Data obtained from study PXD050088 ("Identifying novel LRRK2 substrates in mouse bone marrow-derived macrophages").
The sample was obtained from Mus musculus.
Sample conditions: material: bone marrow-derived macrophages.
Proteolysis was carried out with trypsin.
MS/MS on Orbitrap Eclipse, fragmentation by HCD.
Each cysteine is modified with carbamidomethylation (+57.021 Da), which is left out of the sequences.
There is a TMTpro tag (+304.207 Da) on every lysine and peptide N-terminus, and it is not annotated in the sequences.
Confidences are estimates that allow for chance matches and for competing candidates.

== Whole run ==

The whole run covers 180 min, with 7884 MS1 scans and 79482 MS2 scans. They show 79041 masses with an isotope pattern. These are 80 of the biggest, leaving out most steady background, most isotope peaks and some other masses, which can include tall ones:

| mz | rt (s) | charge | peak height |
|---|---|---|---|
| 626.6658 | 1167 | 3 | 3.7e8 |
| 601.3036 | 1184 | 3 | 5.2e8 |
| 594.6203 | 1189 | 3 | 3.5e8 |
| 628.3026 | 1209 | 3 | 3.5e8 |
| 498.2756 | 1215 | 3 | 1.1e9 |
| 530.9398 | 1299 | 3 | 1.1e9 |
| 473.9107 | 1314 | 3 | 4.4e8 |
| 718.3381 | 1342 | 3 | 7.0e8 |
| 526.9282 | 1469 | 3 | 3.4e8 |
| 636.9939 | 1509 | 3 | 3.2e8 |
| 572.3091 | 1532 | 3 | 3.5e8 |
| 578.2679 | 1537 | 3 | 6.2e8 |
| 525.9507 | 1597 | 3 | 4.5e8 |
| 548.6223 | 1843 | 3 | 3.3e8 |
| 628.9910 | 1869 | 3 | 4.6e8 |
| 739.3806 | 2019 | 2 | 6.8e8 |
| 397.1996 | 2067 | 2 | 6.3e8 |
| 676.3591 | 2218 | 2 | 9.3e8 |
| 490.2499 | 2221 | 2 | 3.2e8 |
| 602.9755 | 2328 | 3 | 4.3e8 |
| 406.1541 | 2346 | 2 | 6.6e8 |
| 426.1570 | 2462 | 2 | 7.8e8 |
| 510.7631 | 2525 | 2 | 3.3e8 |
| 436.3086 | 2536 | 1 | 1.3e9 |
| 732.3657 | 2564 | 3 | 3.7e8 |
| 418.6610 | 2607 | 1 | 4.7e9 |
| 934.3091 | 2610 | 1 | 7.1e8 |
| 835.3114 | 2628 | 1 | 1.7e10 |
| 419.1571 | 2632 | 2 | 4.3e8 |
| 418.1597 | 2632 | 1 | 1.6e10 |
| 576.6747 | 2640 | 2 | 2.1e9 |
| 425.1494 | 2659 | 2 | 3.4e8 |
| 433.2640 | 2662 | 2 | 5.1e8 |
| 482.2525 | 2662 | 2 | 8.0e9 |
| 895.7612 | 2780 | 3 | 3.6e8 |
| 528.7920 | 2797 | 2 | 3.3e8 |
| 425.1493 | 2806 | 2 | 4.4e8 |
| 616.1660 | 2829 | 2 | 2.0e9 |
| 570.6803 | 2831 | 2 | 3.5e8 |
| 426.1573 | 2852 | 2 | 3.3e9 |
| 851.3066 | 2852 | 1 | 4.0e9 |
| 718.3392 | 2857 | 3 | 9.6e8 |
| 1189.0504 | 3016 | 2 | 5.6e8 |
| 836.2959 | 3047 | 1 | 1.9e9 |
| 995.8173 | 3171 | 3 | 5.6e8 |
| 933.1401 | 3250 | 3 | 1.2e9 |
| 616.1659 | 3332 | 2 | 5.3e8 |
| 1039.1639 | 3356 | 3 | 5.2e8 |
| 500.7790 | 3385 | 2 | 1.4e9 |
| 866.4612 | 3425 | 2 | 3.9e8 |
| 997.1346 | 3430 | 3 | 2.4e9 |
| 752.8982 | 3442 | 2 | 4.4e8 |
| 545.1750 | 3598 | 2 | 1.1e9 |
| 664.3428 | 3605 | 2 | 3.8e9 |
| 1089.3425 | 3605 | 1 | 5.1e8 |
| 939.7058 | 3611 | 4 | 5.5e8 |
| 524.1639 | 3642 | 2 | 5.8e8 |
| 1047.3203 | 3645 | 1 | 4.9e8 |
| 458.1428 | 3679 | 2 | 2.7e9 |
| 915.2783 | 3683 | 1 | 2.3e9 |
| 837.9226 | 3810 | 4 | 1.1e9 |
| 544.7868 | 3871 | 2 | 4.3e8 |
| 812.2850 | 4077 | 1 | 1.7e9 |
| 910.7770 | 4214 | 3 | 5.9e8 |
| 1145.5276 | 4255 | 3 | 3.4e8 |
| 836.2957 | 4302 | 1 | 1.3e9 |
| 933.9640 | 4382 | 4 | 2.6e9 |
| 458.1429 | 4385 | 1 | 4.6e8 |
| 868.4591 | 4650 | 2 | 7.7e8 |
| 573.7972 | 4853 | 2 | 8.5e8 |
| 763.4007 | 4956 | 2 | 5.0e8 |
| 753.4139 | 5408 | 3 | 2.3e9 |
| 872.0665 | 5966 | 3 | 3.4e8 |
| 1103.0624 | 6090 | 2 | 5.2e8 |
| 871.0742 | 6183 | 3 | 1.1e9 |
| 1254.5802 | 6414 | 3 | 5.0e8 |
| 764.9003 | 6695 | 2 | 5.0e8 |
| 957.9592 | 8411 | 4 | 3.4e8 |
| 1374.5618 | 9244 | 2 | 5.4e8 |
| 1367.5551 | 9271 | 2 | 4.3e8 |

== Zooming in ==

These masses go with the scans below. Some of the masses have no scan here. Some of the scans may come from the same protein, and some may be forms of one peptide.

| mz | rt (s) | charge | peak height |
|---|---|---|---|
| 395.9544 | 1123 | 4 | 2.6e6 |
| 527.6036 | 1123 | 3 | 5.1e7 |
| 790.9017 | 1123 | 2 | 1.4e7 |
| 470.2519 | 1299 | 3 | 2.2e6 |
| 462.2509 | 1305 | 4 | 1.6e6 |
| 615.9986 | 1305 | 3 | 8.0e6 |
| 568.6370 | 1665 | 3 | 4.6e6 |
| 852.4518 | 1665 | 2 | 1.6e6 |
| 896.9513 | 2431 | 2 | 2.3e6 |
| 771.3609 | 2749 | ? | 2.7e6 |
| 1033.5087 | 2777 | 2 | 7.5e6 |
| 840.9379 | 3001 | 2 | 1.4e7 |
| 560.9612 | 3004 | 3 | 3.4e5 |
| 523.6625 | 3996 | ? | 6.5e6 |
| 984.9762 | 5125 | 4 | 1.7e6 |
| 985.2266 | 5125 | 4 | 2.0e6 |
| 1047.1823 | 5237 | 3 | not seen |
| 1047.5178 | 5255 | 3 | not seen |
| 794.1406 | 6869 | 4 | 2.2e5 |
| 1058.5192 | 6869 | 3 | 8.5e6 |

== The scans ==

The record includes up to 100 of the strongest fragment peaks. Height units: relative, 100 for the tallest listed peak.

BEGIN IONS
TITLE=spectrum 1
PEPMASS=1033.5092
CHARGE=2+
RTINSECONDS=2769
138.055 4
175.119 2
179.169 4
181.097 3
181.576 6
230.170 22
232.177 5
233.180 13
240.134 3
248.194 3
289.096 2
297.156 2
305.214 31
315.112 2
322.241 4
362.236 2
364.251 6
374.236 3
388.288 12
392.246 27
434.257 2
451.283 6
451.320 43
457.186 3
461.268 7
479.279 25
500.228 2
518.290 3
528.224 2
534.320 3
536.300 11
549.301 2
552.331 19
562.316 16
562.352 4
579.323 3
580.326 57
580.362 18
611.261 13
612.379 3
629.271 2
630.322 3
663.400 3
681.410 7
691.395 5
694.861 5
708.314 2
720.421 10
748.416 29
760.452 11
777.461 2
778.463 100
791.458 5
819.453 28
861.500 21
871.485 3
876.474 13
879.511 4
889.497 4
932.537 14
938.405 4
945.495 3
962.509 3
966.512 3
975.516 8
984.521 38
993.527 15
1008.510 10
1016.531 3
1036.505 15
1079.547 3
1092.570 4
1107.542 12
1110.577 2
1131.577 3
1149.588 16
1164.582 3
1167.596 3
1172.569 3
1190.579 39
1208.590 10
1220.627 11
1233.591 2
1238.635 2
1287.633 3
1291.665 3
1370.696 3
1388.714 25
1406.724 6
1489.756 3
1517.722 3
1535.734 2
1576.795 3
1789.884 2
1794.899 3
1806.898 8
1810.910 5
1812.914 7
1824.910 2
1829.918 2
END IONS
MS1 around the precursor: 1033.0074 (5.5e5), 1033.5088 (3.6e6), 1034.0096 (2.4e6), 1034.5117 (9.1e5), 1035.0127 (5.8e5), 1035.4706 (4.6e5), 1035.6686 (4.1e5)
Interpreted peaks: 451.320 [y1 +K] | 580.362 [y2 +E] | 681.410 [y3 +T] | 778.463 [y4 +P] | 392.246 [b1 +S] | 479.279 [b2 +S] | 580.326 [b3 +T] | 748.416 [b5 +PA] | 819.453 [b6 +A] | 876.474 [b7 +G] | 1036.505 [b8 +C] | 1107.542 [b9 +A] | 562.352 [y2-H2O] | 663.400 [y3-H2O] | 760.452 [y4-H2O] | 861.500 [y5-H3PO4] | 932.537 [y6-H3PO4] | 1092.570 [y7-H3PO4] | 1149.588 [y8-H3PO4] | 1220.627 [y9-H3PO4] | 1291.665 [y10-H3PO4] | 1388.714 [y11-H3PO4] | 694.861 [y11-H3PO4 2+] | 1489.756 [y12-H3PO4] | 1576.795 [y13-H3PO4] | 461.268 [b2-H2O] | 562.316 [b3-H2O] | 1190.579 [b10-H3PO4] | 1287.633 [b11-H3PO4] | 1517.722 [b13-H3PO4] | 364.251 [a1] | 451.283 [a2] | 552.331 [a3] | 720.421 [a5] | 791.458 [a6] | 1008.510 [a8] | 1079.547 [a9] | 984.521 [p-H3PO4 2+] | 240.134 [internal PAA] | 289.096 [internal AGC] | 297.156 [internal PAAG] | 457.186 [internal PAAGC] | 528.224 [internal PAAGCA] | 305.214 [tag ion]
Best hit: SSTPAAGCAT(ph)PTEK
Chance of being right: 0.99
From: Glucocorticoid receptor (Nr3c1, P06537)

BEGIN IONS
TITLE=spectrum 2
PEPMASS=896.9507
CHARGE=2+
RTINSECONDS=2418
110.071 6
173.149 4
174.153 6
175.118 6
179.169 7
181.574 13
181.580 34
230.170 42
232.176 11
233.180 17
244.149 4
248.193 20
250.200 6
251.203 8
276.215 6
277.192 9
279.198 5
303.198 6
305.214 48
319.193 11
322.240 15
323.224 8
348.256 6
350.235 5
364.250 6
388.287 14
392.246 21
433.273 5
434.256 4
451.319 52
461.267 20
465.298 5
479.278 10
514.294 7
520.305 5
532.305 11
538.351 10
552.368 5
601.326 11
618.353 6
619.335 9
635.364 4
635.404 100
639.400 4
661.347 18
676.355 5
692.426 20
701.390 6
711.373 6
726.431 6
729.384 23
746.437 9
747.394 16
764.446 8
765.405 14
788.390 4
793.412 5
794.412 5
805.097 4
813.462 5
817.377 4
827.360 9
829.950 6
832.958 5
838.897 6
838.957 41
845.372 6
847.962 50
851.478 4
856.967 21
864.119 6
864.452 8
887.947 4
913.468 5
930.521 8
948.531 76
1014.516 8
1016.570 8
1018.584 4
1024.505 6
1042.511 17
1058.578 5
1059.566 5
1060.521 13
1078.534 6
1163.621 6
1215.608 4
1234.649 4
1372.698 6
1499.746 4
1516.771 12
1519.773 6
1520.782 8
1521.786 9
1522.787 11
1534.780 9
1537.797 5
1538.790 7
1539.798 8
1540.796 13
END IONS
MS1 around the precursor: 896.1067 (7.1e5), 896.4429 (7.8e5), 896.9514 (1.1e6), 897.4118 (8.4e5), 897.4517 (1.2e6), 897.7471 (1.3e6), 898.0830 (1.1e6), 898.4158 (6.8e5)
Interpreted peaks: 451.319 [y1 +K] | 538.351 [y2 +S] | 635.404 [y3 +P] | 764.446 [y4 +E] | 851.478 [y5 +S] | 948.531 [y6 +P] | 1163.621 [y8 +SQ] | 1234.649 [y9 +A] | 392.246 [b1 +S] | 845.372 [b5] | 746.437 [y4-H2O] | 930.521 [y6-H2O] | 1058.578 [y7-H2O] | 1059.566 [y7-NH3] | 461.267 [b2-H3PO4] | 532.305 [b3-H3PO4] | 619.335 [b4-H3PO4] | 747.394 [b5-H3PO4] | 827.360 [b5-H2O] | 1060.521 [b8-H3PO4] | 364.250 [a1] | 817.377 [a5] | 847.962 [p-H3PO4 2+] | 887.947 [p-H2O 2+] | 305.214 [tag ion]
Best hit: SS(ph)ASQPSEPSK
Chance of being right: 0.90
Competing matches: SSAS(ph)QPSEPSK - 0.10
The fragments leave the site open.
From: DDHD domain containing 1 (Ddhd1, F8WIJ5)

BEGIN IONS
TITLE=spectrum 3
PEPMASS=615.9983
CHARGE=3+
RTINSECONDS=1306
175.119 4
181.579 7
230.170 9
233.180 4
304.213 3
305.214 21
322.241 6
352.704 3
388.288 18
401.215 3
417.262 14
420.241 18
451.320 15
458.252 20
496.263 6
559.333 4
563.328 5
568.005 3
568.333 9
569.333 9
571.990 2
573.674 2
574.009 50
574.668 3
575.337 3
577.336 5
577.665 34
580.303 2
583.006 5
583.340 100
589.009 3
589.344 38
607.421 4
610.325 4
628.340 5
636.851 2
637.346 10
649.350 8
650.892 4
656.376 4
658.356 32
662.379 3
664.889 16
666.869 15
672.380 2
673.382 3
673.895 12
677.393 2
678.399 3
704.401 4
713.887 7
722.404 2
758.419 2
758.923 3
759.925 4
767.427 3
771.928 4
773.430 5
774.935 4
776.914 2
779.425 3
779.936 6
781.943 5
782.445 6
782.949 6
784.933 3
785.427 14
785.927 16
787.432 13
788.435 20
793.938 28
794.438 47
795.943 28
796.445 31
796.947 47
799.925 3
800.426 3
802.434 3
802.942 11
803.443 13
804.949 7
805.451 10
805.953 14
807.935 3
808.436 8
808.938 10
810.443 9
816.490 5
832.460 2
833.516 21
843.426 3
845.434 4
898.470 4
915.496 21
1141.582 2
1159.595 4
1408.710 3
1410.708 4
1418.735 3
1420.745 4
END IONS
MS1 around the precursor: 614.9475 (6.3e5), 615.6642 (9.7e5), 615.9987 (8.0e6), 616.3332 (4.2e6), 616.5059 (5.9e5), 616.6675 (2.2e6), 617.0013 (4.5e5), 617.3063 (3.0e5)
Interpreted peaks: 451.320 [y1 +K] | 607.421 [y2 +R] | 304.213 [y2 2+] | 833.516 [y4 +PE] | 417.262 [y4 2+] | 420.241 [b1 +D] | 704.401 [b4 +AGR] | 352.704 [b4 2+] | 832.460 [b5 +Q] | 816.490 [y4-NH3] | 664.889 [y9-H3PO4 2+] | 915.496 [b6-H3PO4] | 458.252 [b6-H3PO4 2+] | 1141.582 [b8-H3PO4] | 649.350 [b9-H3PO4 2+] | 583.340 [p-H3PO4 3+] | 610.325 [p-NH3 3+] | 305.214 [tag ion]
Best hit: DAGRQT(ph)PERK
Chance of being right: 0.99
From: Uncharacterized protein CXorf38 homolog (Q8C5K5)

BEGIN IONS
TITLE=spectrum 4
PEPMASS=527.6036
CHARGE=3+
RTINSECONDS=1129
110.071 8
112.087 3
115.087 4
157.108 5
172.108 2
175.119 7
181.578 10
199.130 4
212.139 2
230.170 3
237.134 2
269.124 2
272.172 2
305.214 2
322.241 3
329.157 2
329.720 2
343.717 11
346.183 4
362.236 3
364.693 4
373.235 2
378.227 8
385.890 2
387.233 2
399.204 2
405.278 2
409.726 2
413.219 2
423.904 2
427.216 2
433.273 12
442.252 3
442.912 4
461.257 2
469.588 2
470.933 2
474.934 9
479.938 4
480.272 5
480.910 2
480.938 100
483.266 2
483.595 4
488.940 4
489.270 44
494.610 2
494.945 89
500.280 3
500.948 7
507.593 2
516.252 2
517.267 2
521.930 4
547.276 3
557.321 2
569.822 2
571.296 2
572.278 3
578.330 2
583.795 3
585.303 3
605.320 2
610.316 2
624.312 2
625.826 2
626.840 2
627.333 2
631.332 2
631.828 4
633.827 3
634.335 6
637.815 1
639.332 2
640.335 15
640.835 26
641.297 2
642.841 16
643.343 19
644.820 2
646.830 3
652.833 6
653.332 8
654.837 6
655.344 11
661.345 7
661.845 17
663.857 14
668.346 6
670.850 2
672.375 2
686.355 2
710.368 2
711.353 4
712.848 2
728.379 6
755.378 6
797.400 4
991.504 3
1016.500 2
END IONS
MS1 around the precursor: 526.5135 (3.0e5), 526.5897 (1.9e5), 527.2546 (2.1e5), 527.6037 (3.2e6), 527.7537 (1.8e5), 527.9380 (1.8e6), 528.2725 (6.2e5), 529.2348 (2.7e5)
Interpreted peaks: 175.119 [y1 +R] | 346.183 [y3 +NG] | 631.332 [y5 +ER] | 728.379 [y6 +P] | 364.693 [y6 2+] | 362.236 [b1 +G] | 433.273 [b2 +A] | 343.717 [b4 2+ +PR] | 427.216 [b5 2+ +S(ph)] | 157.108 [y1-H2O] | 329.157 [y3-NH3] | 710.368 [y6-H2O] | 711.353 [y6-NH3] | 797.400 [y7-H3PO4] | 399.204 [y7-H3PO4 2+] | 378.227 [b5-H3PO4 2+] | 405.278 [a2] | 494.945 [p-H3PO4 3+] | 521.930 [p-NH3 3+] | 112.087 [R-NH3 immonium] | 305.214 [tag ion]
Best hit: GAPRS(ph)PERNGR
Chance of being right: 0.99
From: DDHD domain containing 1 (Ddhd1, F8WIJ5)

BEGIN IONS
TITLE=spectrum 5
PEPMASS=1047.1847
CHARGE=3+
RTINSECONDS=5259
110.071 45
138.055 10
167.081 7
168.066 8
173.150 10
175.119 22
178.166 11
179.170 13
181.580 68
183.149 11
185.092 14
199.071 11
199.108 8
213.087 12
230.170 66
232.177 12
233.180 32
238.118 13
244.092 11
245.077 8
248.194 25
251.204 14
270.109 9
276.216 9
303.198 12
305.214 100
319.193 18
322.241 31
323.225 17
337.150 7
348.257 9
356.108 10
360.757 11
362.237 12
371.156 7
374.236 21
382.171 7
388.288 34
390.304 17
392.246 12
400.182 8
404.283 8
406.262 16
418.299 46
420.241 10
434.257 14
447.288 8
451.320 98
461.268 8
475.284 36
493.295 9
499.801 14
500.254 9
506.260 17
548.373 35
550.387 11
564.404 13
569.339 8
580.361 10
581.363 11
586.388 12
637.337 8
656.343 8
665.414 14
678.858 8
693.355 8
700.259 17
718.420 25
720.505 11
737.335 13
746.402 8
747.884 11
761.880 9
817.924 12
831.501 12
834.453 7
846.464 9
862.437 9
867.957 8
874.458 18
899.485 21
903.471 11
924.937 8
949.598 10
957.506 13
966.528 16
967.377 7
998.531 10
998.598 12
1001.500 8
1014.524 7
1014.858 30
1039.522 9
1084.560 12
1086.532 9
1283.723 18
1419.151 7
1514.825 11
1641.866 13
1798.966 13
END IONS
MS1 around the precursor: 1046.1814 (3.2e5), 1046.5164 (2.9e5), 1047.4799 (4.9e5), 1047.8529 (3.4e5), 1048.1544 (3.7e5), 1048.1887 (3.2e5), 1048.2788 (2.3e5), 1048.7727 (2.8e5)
Interpreted peaks: 451.320 [y1 +K] | 564.404 [y2 +L] | 720.505 [y3 +R] | 360.757 [y3 2+] | 998.598 [y5 +YD] | 499.801 [y5 2+] | 1283.723 [y8 +GLD] | 1641.866 [y11 +QTE] | 899.485 [y13 2+ +GV] | 392.246 [b1 +S] | 493.295 [b2 +T] | 475.284 [b2-H2O] | 746.402 [b5-H2O] | 874.458 [b6-H2O] | 1014.524 [p-H3PO4 3+] | 305.214 [tag ion]
Best hit: STPSSQPS(ph)AN(deam)GVQTEGLDYDRLK
Chance of being right: 0.80
Competing matches: anything else - 0.20
From: Protein enabled homolog (Enah, Q03173), if the peptide is right

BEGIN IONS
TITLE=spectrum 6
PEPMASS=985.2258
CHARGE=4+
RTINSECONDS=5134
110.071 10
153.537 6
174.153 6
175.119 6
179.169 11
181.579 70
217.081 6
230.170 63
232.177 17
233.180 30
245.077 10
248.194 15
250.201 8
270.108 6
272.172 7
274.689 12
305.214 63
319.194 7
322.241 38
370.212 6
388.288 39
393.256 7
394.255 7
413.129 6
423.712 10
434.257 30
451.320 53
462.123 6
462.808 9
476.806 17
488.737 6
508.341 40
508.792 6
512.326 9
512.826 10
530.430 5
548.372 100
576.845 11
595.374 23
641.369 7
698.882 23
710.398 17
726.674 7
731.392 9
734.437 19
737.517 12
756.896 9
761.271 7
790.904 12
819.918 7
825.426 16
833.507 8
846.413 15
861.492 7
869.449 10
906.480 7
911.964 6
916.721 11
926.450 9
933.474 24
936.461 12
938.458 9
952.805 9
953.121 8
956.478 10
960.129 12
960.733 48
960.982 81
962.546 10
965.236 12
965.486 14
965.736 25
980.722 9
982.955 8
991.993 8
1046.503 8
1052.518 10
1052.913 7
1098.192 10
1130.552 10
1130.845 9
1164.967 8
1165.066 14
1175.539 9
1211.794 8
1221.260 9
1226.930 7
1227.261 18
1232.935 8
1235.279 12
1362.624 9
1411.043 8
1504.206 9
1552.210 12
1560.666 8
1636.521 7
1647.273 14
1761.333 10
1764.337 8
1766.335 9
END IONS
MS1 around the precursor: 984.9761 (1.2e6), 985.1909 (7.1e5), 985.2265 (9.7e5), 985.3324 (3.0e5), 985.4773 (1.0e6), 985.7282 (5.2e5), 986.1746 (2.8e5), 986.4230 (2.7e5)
Interpreted peaks: 451.320 [y1 +K] | 548.372 [y2 +P] | 274.689 [y2 2+] | 734.437 [y4 +GE] | 833.507 [y5 +V] | 962.546 [y6 +E] | 737.517 [b1 +K] | 476.806 [b4 2+ +SGA] | 512.326 [b5 2+ +A] | 576.845 [b6 2+ +E] | 641.369 [b7 2+ +E] | 698.882 [b8 2+ +D] | 790.904 [b10-H3PO4 2+] | 933.474 [b13-H3PO4 2+] | 980.722 [p-NH3 4+] | 305.214 [tag ion] | 512.826 [b5 2+ isotope]
Best hit: KSGAAEEDDS(ph)GVEVYYREGEDEVGEPK via the M+1 peak
Chance of being right: 0.95
From: Protein RRP5 homolog (Pdcd11, Q6NS46)

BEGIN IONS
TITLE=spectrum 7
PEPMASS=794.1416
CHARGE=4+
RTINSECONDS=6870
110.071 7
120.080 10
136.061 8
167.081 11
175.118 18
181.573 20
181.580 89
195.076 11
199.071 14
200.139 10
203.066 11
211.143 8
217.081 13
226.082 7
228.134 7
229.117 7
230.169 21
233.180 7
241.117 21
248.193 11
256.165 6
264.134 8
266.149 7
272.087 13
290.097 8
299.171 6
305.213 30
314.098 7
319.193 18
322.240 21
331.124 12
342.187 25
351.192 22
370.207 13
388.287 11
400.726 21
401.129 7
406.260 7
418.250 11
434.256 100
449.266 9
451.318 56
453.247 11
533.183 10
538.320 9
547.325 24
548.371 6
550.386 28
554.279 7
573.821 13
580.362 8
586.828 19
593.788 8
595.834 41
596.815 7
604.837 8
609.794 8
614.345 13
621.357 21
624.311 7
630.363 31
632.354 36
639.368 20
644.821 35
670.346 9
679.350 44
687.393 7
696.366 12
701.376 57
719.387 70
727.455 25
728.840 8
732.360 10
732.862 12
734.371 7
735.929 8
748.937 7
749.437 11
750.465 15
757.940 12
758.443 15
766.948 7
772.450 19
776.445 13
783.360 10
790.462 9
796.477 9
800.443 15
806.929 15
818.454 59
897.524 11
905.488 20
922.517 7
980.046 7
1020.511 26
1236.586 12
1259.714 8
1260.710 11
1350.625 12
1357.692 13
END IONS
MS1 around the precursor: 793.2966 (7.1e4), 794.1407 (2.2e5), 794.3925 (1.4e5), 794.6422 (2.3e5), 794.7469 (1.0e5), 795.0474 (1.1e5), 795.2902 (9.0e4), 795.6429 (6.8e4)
Interpreted peaks: 175.118 [y1 +R] | 418.250 [y3 +SR] | 727.455 [y6 +PVL] | 434.256 [b1 +E] | 632.354 [b3 +PT] | 719.387 [b4 +S] | 818.454 [b5 +V] | 905.488 [b6 +S] | 1020.511 [b7 +D] | 1236.586 [b9 +SE] | 1350.625 [b10 +N] | 796.477 [y7-H3PO4] | 897.524 [y8-H3PO4] | 449.266 [y8-H3PO4 2+] | 547.325 [y10-H3PO4 2+] | 1357.692 [y12-H3PO4] | 679.350 [y12-H3PO4 2+] | 806.929 [y15-H3PO4 2+] | 614.345 [b3-H2O] | 701.376 [b4-H2O] | 800.443 [b5-H2O] | 406.260 [a1] | 790.462 [a5] | 256.165 [internal IAA] | 272.087 [internal SDS-H2O] | 290.097 [internal SDS] | 299.171 [internal NIA] | 331.124 [internal SEN] | 370.207 [internal NIAA] | 305.213 [tag ion]
Best hit: EPTSVSDSENIAAIPS(ph)PVTS(ph)PVLSRR
Chance of being right: 0.95
From: DDHD domain containing 1 (Ddhd1, F8WIJ5)

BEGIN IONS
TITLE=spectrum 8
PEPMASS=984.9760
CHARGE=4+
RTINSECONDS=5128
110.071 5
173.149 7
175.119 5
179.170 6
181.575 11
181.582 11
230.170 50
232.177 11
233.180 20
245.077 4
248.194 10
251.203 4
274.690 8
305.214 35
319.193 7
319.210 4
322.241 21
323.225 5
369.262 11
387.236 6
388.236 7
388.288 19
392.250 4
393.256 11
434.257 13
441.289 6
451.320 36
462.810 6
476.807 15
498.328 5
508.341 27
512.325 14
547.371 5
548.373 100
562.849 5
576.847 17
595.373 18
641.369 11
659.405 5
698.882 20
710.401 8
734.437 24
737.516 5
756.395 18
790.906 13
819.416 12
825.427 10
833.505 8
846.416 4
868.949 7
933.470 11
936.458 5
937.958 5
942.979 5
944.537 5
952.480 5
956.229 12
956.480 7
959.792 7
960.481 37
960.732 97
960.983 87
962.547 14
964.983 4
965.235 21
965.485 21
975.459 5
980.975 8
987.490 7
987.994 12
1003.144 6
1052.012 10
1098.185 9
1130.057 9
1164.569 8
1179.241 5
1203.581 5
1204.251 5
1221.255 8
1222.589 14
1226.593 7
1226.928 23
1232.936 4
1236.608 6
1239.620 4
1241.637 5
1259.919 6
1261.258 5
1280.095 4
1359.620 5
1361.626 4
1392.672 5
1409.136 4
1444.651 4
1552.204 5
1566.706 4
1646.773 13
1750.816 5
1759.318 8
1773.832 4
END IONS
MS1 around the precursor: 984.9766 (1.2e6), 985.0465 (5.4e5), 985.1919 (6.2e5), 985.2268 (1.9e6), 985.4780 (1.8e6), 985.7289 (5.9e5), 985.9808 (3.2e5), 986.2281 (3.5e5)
Interpreted peaks: 451.320 [y1 +K] | 548.373 [y2 +P] | 274.690 [y2 2+] | 734.437 [y4 +GE] | 833.505 [y5 +V] | 962.547 [y6 +E] | 1392.672 [y10] | 937.958 [y13 2+ +YYR] | 987.490 [y14 2+ +V] | 1052.012 [y15 2+ +E] | 1130.057 [y17 2+ +GV] | 737.516 [b1 +K] | 369.262 [b1 2+] | 441.289 [b3 2+ +SG] | 476.807 [b4 2+ +A] | 512.325 [b5 2+ +A] | 576.847 [b6 2+ +E] | 641.369 [b7 2+ +E] | 698.882 [b8 2+ +D] | 756.395 [b9 2+ +D] | 659.405 [y3-H2O] | 944.537 [y6-H2O] | 1164.569 [y18-H3PO4 2+] | 790.906 [b10-H3PO4 2+] | 819.416 [b11-H3PO4 2+] | 868.949 [b12-H3PO4 2+] | 933.470 [b13-H3PO4 2+] | 960.481 [p-H3PO4 4+] | 305.214 [tag ion] | 960.732 [p-H3PO4 4+ isotope] | 960.983 [p-H3PO4 4+ 2nd isotope] | 987.994 [y14 2+ isotope]
Best hit: KSGAAEEDDS(ph)GVEVYYREGEDEVGEPK
Chance of being right: 0.99
From: Protein RRP5 homolog (Pdcd11, Q6NS46)

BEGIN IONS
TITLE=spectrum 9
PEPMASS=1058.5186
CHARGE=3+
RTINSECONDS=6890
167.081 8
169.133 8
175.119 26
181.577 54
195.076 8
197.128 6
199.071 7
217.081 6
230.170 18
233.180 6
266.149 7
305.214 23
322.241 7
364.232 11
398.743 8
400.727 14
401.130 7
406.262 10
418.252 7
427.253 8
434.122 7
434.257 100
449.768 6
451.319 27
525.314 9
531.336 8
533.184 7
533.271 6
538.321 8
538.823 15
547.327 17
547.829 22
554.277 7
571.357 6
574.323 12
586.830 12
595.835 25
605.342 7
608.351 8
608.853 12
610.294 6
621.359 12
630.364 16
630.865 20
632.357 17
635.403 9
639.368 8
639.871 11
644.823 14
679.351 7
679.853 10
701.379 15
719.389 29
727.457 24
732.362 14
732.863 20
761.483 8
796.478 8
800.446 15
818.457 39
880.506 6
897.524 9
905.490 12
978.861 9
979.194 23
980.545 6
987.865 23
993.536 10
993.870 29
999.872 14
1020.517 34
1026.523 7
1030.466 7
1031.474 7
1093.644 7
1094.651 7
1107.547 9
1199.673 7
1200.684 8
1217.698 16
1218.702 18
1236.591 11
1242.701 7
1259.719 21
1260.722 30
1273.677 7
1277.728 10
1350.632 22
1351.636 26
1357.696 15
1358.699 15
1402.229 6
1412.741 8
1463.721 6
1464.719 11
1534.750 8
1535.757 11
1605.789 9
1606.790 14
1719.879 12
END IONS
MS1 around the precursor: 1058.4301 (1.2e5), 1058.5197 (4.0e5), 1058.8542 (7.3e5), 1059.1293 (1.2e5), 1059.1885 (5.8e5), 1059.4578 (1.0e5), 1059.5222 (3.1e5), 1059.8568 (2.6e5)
The same neutral mass as scan 7, at another charge and at about the same time. Shared peaks include scan 7's b5, b6, b7, b9, b10, y1, y3 and y6.
Interpreted peaks: 175.119 [y1 +R] | 418.252 [y3 +SR] | 531.336 [y4 +L] | 727.457 [y6 +PV] | 364.232 [y6 2+] | 434.257 [b1 +E] | 632.357 [b3 +PT] | 719.389 [b4 +S] | 818.457 [b5 +V] | 905.490 [b6 +S] | 1020.517 [b7 +D] | 1107.547 [b8 +S] | 1236.591 [b9 +E] | 1350.632 [b10 +N] | 1463.721 [b11 +I] | 1534.750 [b12 +A] | 1605.789 [b13 +A] | 796.478 [y7-H3PO4] | 398.743 [y7-H3PO4 2+] | 897.524 [y8-H3PO4] | 1093.644 [y10-H3PO4] | 547.327 [y10-H3PO4 2+] | 1357.696 [y12-H3PO4] | 679.351 [y12-H3PO4 2+] | 701.379 [b4-H2O] | 800.446 [b5-H2O] | 406.262 [a1] | 305.214 [tag ion] | 547.829 [y10-H3PO4 2+ isotope] | 679.853 [y12-H3PO4 2+ isotope] | 1094.651 [y10-H3PO4 isotope] | 1351.636 [b10 isotope] | 1358.699 [y12-H3PO4 isotope] | 1535.757 [b12 isotope] | 1606.790 [b13 isotope]
Best hit: EPTSVSDSENIAAIPS(ph)PVTS(ph)PVLSRR
Chance of being right: 0.99
From: DDHD domain containing 1 (Ddhd1, F8WIJ5)

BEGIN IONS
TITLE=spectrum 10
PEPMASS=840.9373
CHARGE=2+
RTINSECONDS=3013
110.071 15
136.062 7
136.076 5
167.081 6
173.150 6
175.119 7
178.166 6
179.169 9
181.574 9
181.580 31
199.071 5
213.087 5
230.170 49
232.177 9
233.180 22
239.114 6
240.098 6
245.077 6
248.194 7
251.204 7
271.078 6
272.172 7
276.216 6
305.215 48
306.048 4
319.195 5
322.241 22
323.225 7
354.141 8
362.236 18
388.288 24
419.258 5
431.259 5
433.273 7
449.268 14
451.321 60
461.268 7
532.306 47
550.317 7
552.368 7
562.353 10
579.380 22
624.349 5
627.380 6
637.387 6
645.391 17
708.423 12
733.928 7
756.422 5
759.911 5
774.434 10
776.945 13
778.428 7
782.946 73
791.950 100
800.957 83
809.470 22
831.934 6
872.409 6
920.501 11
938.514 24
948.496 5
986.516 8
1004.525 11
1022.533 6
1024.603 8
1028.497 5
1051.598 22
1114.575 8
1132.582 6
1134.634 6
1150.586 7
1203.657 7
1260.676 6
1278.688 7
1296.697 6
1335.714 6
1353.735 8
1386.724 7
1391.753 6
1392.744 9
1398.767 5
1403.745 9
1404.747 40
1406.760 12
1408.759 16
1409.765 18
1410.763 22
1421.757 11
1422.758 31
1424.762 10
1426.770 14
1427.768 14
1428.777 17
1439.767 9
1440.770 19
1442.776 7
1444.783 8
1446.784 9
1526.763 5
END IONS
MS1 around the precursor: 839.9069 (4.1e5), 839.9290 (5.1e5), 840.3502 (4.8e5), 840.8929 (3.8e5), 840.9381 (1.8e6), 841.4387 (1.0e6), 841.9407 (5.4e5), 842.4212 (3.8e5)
Interpreted peaks: 451.321 [y1 +K] | 579.380 [y2 +Q] | 708.423 [y3 +E] | 809.470 [y4 +T] | 938.514 [y5 +E] | 1051.598 [y6 +I] | 362.236 [b1 +G] | 449.268 [b2 +S] | 872.409 [b5 +T(ph)IE] | 562.353 [y2-NH3] | 920.501 [y5-H2O] | 1134.634 [y7-H3PO4] | 431.259 [b2-H2O] | 532.306 [b3-H3PO4] | 645.391 [b4-H3PO4] | 774.434 [b5-H3PO4] | 1004.525 [b7-H3PO4] | 1132.582 [b8-H3PO4] | 791.950 [p-H3PO4 2+] | 831.934 [p-H2O 2+] | 305.215 [tag ion]
Best hit: GST(ph)IETEQK
Chance of being right: 0.98
From: Protein enabled homolog (Enah, Q03173)

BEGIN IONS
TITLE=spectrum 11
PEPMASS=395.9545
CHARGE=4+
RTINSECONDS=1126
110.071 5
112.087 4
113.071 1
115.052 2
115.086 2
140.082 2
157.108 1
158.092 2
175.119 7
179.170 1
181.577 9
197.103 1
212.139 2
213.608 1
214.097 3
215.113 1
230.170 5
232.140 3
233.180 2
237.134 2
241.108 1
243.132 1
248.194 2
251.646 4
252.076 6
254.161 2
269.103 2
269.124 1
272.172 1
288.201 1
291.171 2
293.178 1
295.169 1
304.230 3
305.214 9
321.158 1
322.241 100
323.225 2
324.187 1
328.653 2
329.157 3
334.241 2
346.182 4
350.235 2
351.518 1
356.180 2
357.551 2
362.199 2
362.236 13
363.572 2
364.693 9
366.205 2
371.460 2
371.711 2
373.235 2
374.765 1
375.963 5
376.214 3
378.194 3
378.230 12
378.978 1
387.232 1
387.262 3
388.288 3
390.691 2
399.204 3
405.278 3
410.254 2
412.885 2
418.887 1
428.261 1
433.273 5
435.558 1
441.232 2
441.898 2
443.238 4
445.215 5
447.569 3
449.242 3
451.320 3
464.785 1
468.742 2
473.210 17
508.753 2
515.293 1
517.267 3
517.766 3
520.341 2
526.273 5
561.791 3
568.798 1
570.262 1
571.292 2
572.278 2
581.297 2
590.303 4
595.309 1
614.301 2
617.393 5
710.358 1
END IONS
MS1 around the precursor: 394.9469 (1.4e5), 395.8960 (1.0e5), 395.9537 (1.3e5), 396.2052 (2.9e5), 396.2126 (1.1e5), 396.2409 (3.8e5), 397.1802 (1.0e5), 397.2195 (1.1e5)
The same neutral mass as scan 4, in a different charge state and at about the same time. The peaks in common include that scan's b1, b2, y1, y3 and y6 2+.
Interpreted peaks: 175.119 [y1 +R] | 232.140 [y2 +G] | 346.182 [y3 +N] | 251.646 [y4 2+ +R] | 364.693 [y6 2+ +PE] | 362.236 [b1 +G] | 433.273 [b2 +A] | 157.108 [y1-H2O] | 158.092 [y1-NH3] | 215.113 [y2-NH3] | 329.157 [y3-NH3] | 243.132 [y4-NH3 2+] | 614.301 [y5-NH3] | 356.180 [y6-NH3 2+] | 399.204 [y7-H3PO4 2+] | 378.230 [b5-H3PO4 2+] | 334.241 [a1] | 405.278 [a2] | 371.460 [p-H3PO4 4+] | 112.087 [R-NH3 immonium] | 305.214 [tag ion] | 371.711 [p-H3PO4 4+ isotope]
Best hit: GAPRS(ph)PERNGR
Chance of being right: 0.99
From: DDHD domain containing 1 (Ddhd1, F8WIJ5)

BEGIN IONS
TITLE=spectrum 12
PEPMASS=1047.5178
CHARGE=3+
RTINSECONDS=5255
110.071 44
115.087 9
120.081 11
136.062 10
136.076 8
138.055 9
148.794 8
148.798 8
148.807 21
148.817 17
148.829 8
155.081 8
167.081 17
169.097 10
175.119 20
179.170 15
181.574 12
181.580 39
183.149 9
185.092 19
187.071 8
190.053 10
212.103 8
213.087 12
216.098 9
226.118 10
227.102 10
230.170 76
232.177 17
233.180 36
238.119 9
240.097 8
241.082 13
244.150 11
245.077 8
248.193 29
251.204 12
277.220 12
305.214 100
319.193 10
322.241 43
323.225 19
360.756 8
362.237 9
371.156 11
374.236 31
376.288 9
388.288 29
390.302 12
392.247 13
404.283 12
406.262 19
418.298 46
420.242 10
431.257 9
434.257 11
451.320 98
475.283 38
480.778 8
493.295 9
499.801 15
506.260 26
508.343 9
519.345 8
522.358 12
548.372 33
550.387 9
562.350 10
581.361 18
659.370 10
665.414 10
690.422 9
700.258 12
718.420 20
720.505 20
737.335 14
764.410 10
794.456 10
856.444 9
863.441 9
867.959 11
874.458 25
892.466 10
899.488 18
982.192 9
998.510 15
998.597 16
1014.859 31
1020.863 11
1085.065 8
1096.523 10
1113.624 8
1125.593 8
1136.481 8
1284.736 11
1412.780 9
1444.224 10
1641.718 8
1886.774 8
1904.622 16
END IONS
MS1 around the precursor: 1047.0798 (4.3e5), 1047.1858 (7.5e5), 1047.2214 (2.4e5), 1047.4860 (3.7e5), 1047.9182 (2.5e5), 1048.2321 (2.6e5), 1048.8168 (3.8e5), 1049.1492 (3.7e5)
Interpreted peaks: 451.320 [y1 +K] | 720.505 [y3 +RL] | 360.756 [y3 2+] | 998.597 [y5 +YD] | 499.801 [y5 2+] | 1113.624 [y6 +D] | 1412.780 [y9 +EGL] | 899.488 [y13 2+] | 392.247 [b1 +S] | 493.295 [b2 +T] | 764.410 [b5 +PSS] | 892.466 [b6 +Q] | 475.283 [b2-H2O] | 659.370 [b4-H2O] | 874.458 [b6-H2O] | 562.350 [a3] | 136.076 [Y immonium] | 305.214 [tag ion]
Best hit: STPSSQPS(ph)AN(deam)GVQTEGLDYDRLK via the M+1 peak
Chance of being right: 0.90
From: Protein enabled homolog (Enah, Q03173)

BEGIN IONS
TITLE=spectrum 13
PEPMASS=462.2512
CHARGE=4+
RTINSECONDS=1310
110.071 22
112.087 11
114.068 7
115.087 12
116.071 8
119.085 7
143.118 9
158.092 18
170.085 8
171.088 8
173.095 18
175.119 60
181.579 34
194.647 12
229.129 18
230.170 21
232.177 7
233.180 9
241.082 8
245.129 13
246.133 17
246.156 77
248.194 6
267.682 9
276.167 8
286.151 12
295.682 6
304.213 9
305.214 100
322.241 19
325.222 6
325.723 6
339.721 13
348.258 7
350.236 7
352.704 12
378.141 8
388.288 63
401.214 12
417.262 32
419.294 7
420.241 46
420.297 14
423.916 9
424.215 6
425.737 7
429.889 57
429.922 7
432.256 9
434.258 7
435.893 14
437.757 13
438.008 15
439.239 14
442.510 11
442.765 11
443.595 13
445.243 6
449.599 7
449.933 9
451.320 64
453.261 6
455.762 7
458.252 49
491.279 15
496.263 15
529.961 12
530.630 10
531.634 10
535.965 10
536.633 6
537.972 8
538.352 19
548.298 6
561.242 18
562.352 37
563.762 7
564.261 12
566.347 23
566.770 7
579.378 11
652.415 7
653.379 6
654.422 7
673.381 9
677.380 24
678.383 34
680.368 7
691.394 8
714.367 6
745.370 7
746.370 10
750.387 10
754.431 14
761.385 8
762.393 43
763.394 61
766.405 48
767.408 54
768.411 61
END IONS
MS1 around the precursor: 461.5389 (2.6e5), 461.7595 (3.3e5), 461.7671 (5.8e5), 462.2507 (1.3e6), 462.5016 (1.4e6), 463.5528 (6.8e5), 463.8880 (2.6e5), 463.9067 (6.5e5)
Same neutral mass as scan 3, in a different charge state and at about the same time. Shared peaks include scan 3's b1, b4 2+, y1, y2 2+ and y4 2+.
Interpreted peaks: 451.320 [y1 +K] | 304.213 [y2 2+ +R] | 246.156 [y3 3+ +E] | 417.262 [y4 2+ +P] | 420.241 [b1 +D] | 491.279 [b2 +A] | 548.298 [b3 +G] | 352.704 [b4 2+ +R] | 458.252 [b6-H3PO4 2+] | 437.757 [p-H3PO4 4+] | 112.087 [R-NH3 immonium] | 305.214 [tag ion] | 438.008 [p-H3PO4 4+ isotope]
Best hit: DAGRQT(ph)PERK
Chance of being right: 0.99
From: Uncharacterized protein CXorf38 homolog (Q8C5K5)

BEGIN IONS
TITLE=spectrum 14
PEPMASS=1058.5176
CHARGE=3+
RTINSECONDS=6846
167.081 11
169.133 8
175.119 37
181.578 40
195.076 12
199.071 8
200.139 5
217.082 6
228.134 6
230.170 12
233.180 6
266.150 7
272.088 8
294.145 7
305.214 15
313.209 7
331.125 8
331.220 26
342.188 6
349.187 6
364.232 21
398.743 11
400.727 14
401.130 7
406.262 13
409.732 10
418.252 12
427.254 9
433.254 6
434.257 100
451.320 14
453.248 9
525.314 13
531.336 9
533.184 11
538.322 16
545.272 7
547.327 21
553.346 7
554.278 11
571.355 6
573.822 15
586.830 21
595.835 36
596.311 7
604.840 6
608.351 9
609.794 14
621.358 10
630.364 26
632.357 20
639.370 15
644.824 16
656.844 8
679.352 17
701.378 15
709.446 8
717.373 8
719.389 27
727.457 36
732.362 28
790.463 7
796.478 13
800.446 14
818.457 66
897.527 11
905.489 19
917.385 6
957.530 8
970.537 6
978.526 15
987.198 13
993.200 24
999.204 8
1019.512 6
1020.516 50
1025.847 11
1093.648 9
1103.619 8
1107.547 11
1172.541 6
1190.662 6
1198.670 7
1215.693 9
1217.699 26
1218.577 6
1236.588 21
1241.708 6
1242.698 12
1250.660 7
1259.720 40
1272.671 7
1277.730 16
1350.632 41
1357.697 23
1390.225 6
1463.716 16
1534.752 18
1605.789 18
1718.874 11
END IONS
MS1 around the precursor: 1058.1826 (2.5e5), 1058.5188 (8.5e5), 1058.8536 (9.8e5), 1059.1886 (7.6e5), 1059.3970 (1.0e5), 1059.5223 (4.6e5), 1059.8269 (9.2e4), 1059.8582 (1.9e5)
The same precursor as scan 9. Recurring here: that scan's b11, b12, b13, y1, y3, y4, y6 and y6 2+.
Interpreted peaks: 175.119 [y1 +R] | 331.220 [y2 +R] | 418.252 [y3 +S] | 531.336 [y4 +L] | 727.457 [y6 +PV] | 364.232 [y6 2+] | 596.311 [y10 2+] | 434.257 [b1 +E] | 632.357 [b3 +PT] | 719.389 [b4 +S] | 818.457 [b5 +V] | 905.489 [b6 +S] | 1020.516 [b7 +D] | 1107.547 [b8 +S] | 1236.588 [b9 +E] | 1350.632 [b10 +N] | 1463.716 [b11 +I] | 1534.752 [b12 +A] | 1605.789 [b13 +A] | 1718.874 [b14 +I] | 313.209 [y2-H2O] | 709.446 [y6-H2O] | 796.478 [y7-H3PO4] | 398.743 [y7-H3PO4 2+] | 897.527 [y8-H3PO4] | 1093.648 [y10-H3PO4] | 547.327 [y10-H3PO4 2+] | 1357.697 [y12-H3PO4] | 679.352 [y12-H3PO4 2+] | 701.378 [b4-H2O] | 800.446 [b5-H2O] | 1218.577 [b9-H2O] | 406.262 [a1] | 790.463 [a5] | 199.071 [internal SE-H2O] | 200.139 [internal NI-CO] | 217.082 [internal SE] | 228.134 [internal NI] | 331.125 [internal SEN] | 553.346 [internal PVLSR] | 305.214 [tag ion]
Best hit: EPTSVSDSENIAAIPS(ph)PVTS(ph)PVLSRR
Chance of being right: 0.99
From: DDHD domain containing 1 (Ddhd1, F8WIJ5)

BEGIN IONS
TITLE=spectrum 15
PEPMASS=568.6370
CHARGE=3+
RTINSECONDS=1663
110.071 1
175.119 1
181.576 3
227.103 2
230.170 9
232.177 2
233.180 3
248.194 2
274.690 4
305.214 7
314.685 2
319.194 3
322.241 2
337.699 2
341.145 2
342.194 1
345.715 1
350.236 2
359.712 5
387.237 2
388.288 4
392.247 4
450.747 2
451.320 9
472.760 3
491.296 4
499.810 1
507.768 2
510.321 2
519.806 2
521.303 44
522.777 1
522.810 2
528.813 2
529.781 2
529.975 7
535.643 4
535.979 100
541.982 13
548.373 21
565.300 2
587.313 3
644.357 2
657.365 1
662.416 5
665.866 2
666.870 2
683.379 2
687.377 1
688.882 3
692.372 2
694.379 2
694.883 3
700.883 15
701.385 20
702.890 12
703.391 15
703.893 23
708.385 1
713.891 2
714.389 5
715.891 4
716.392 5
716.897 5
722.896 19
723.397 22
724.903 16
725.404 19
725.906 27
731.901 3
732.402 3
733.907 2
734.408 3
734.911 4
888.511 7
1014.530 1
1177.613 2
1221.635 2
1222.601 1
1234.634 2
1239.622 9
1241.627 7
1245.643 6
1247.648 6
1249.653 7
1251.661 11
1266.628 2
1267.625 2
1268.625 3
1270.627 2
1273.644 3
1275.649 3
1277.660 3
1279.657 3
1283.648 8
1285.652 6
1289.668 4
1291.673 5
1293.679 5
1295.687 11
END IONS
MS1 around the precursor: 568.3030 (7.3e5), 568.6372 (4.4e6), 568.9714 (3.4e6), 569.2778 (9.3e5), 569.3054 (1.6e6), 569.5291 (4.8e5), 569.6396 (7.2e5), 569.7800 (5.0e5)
Interpreted peaks: 451.320 [y1 +K] | 548.373 [y2 +P] | 274.690 [y2 2+] | 662.416 [y3 +N] | 888.511 [y5 +PE] | 522.810 [y6 2+ +R] | 392.247 [b1 +S] | 359.712 [b4-H3PO4 2+] | 472.760 [b6-H3PO4 2+] | 529.781 [b7-H3PO4 2+] | 535.979 [p-H3PO4 3+] | 341.145 [internal PEN] | 305.214 [tag ion]
Best hit: STS(ph)RPENPK
Chance of being right: 0.65
Competing matches: ST(ph)SRPENPK - 0.30
The fragments leave the site open.
From: Glucocorticoid receptor (Nr3c1, P06537)

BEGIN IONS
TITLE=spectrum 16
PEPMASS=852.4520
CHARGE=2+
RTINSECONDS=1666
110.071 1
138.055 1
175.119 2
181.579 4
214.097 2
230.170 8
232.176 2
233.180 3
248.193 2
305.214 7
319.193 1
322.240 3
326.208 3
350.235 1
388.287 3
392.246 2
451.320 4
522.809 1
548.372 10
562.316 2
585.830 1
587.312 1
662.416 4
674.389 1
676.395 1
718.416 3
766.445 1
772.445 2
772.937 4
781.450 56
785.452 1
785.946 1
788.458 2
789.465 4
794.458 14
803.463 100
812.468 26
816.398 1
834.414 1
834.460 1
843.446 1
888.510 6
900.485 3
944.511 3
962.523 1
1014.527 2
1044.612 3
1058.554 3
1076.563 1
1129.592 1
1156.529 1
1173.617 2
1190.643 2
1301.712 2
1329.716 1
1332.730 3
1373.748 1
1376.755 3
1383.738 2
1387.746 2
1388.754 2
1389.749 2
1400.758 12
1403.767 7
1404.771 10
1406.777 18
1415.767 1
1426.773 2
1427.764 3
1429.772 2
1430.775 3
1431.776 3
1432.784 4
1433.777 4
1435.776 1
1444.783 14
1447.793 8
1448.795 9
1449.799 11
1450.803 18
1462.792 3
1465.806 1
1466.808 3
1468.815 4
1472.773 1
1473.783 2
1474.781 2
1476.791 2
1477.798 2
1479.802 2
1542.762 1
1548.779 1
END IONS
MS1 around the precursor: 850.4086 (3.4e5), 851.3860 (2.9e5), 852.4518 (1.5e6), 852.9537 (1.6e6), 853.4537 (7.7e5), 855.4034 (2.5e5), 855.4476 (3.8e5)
Interpreted peaks: 451.320 [y1 +K] | 548.372 [y2 +P] | 662.416 [y3 +N] | 888.510 [y5 +PE] | 1044.612 [y6 +R] | 522.809 [y6 2+] | 392.246 [b1 +S] | 816.398 [b4 +TS(ph)R] | 1156.529 [b7 +PEN] | 562.316 [b3-H3PO4] | 718.416 [b4-H3PO4] | 944.511 [b6-H3PO4] | 1058.554 [b7-H3PO4] | 803.463 [p-H3PO4 2+] | 843.446 [p-H2O 2+] | 305.214 [tag ion]
Best hit: STS(ph)RPENPK
Chance of being right: 0.50
Competing matches: ST(ph)SRPENPK - 0.45
The fragments leave the site open.
From: Glucocorticoid receptor (Nr3c1, P06537)

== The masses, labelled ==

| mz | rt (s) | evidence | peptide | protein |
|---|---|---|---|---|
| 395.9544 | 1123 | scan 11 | GAPRS(ph)PERNGR | Ddhd1 |
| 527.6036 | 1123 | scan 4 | GAPRS(ph)PERNGR | Ddhd1 |
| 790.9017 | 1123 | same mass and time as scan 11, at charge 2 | GAPRS(ph)PERNGR | Ddhd1 |
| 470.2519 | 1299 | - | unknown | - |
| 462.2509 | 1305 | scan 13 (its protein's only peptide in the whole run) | DAGRQT(ph)PERK | Uncharacterized protein CXorf38 homolog (Q8C5K5) (rests on one peptide) |
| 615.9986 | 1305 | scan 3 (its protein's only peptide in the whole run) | DAGRQT(ph)PERK | Uncharacterized protein CXorf38 homolog (Q8C5K5) (rests on one peptide) |
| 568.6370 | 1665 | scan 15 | STS(ph)RPENPK (site uncertain) | Nr3c1 |
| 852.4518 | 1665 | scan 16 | STS(ph)RPENPK (site uncertain) | Nr3c1 |
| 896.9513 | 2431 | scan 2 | SS(ph)ASQPSEPSK (site uncertain) | Ddhd1 |
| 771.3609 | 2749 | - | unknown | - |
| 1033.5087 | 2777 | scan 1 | SSTPAAGCAT(ph)PTEK | Nr3c1 |
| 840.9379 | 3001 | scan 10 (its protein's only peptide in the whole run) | GST(ph)IETEQK | Enah (rests on one peptide) |
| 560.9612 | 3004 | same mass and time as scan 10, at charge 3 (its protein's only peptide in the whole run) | GST(ph)IETEQK | Enah (rests on one peptide) |
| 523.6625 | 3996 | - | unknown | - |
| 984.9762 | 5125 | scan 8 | KSGAAEEDDS(ph)GVEVYYREGEDEVGEPK | Pdcd11 |
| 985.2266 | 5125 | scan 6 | KSGAAEEDDS(ph)GVEVYYREGEDEVGEPK via the M+1 peak | Pdcd11 |
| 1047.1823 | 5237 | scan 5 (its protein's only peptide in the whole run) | STPSSQPS(ph)AN(deam)GVQTEGLDYDRLK (uncertain) | Enah, if the peptide is right (rests on one peptide) |
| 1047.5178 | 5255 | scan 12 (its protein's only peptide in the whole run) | STPSSQPS(ph)AN(deam)GVQTEGLDYDRLK via the M+1 peak | Enah (rests on one peptide) |
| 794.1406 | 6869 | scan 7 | EPTSVSDSENIAAIPS(ph)PVTS(ph)PVLSRR | Ddhd1 |
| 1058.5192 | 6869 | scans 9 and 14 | EPTSVSDSENIAAIPS(ph)PVTS(ph)PVLSRR | Ddhd1 |

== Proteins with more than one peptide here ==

- Scans 1, 15 and 16: 2 peptides of Glucocorticoid receptor (Nr3c1, P06537). These scans cover residues 150-172 of its 792 residues.
- Scans 2, 4, 7, 9, 11 and 14: 3 peptides of DDHD domain containing 1 (Ddhd1, F8WIJ5). These scans cover residues 7-17, 726-751 and 786-796 of its 918 residues.
- Scans 10 and 12: 2 peptides of Protein enabled homolog (Enah, Q03173). These scans cover residues 694-702 and 748-770 of its 802 residues. Scan 5 may belong here too.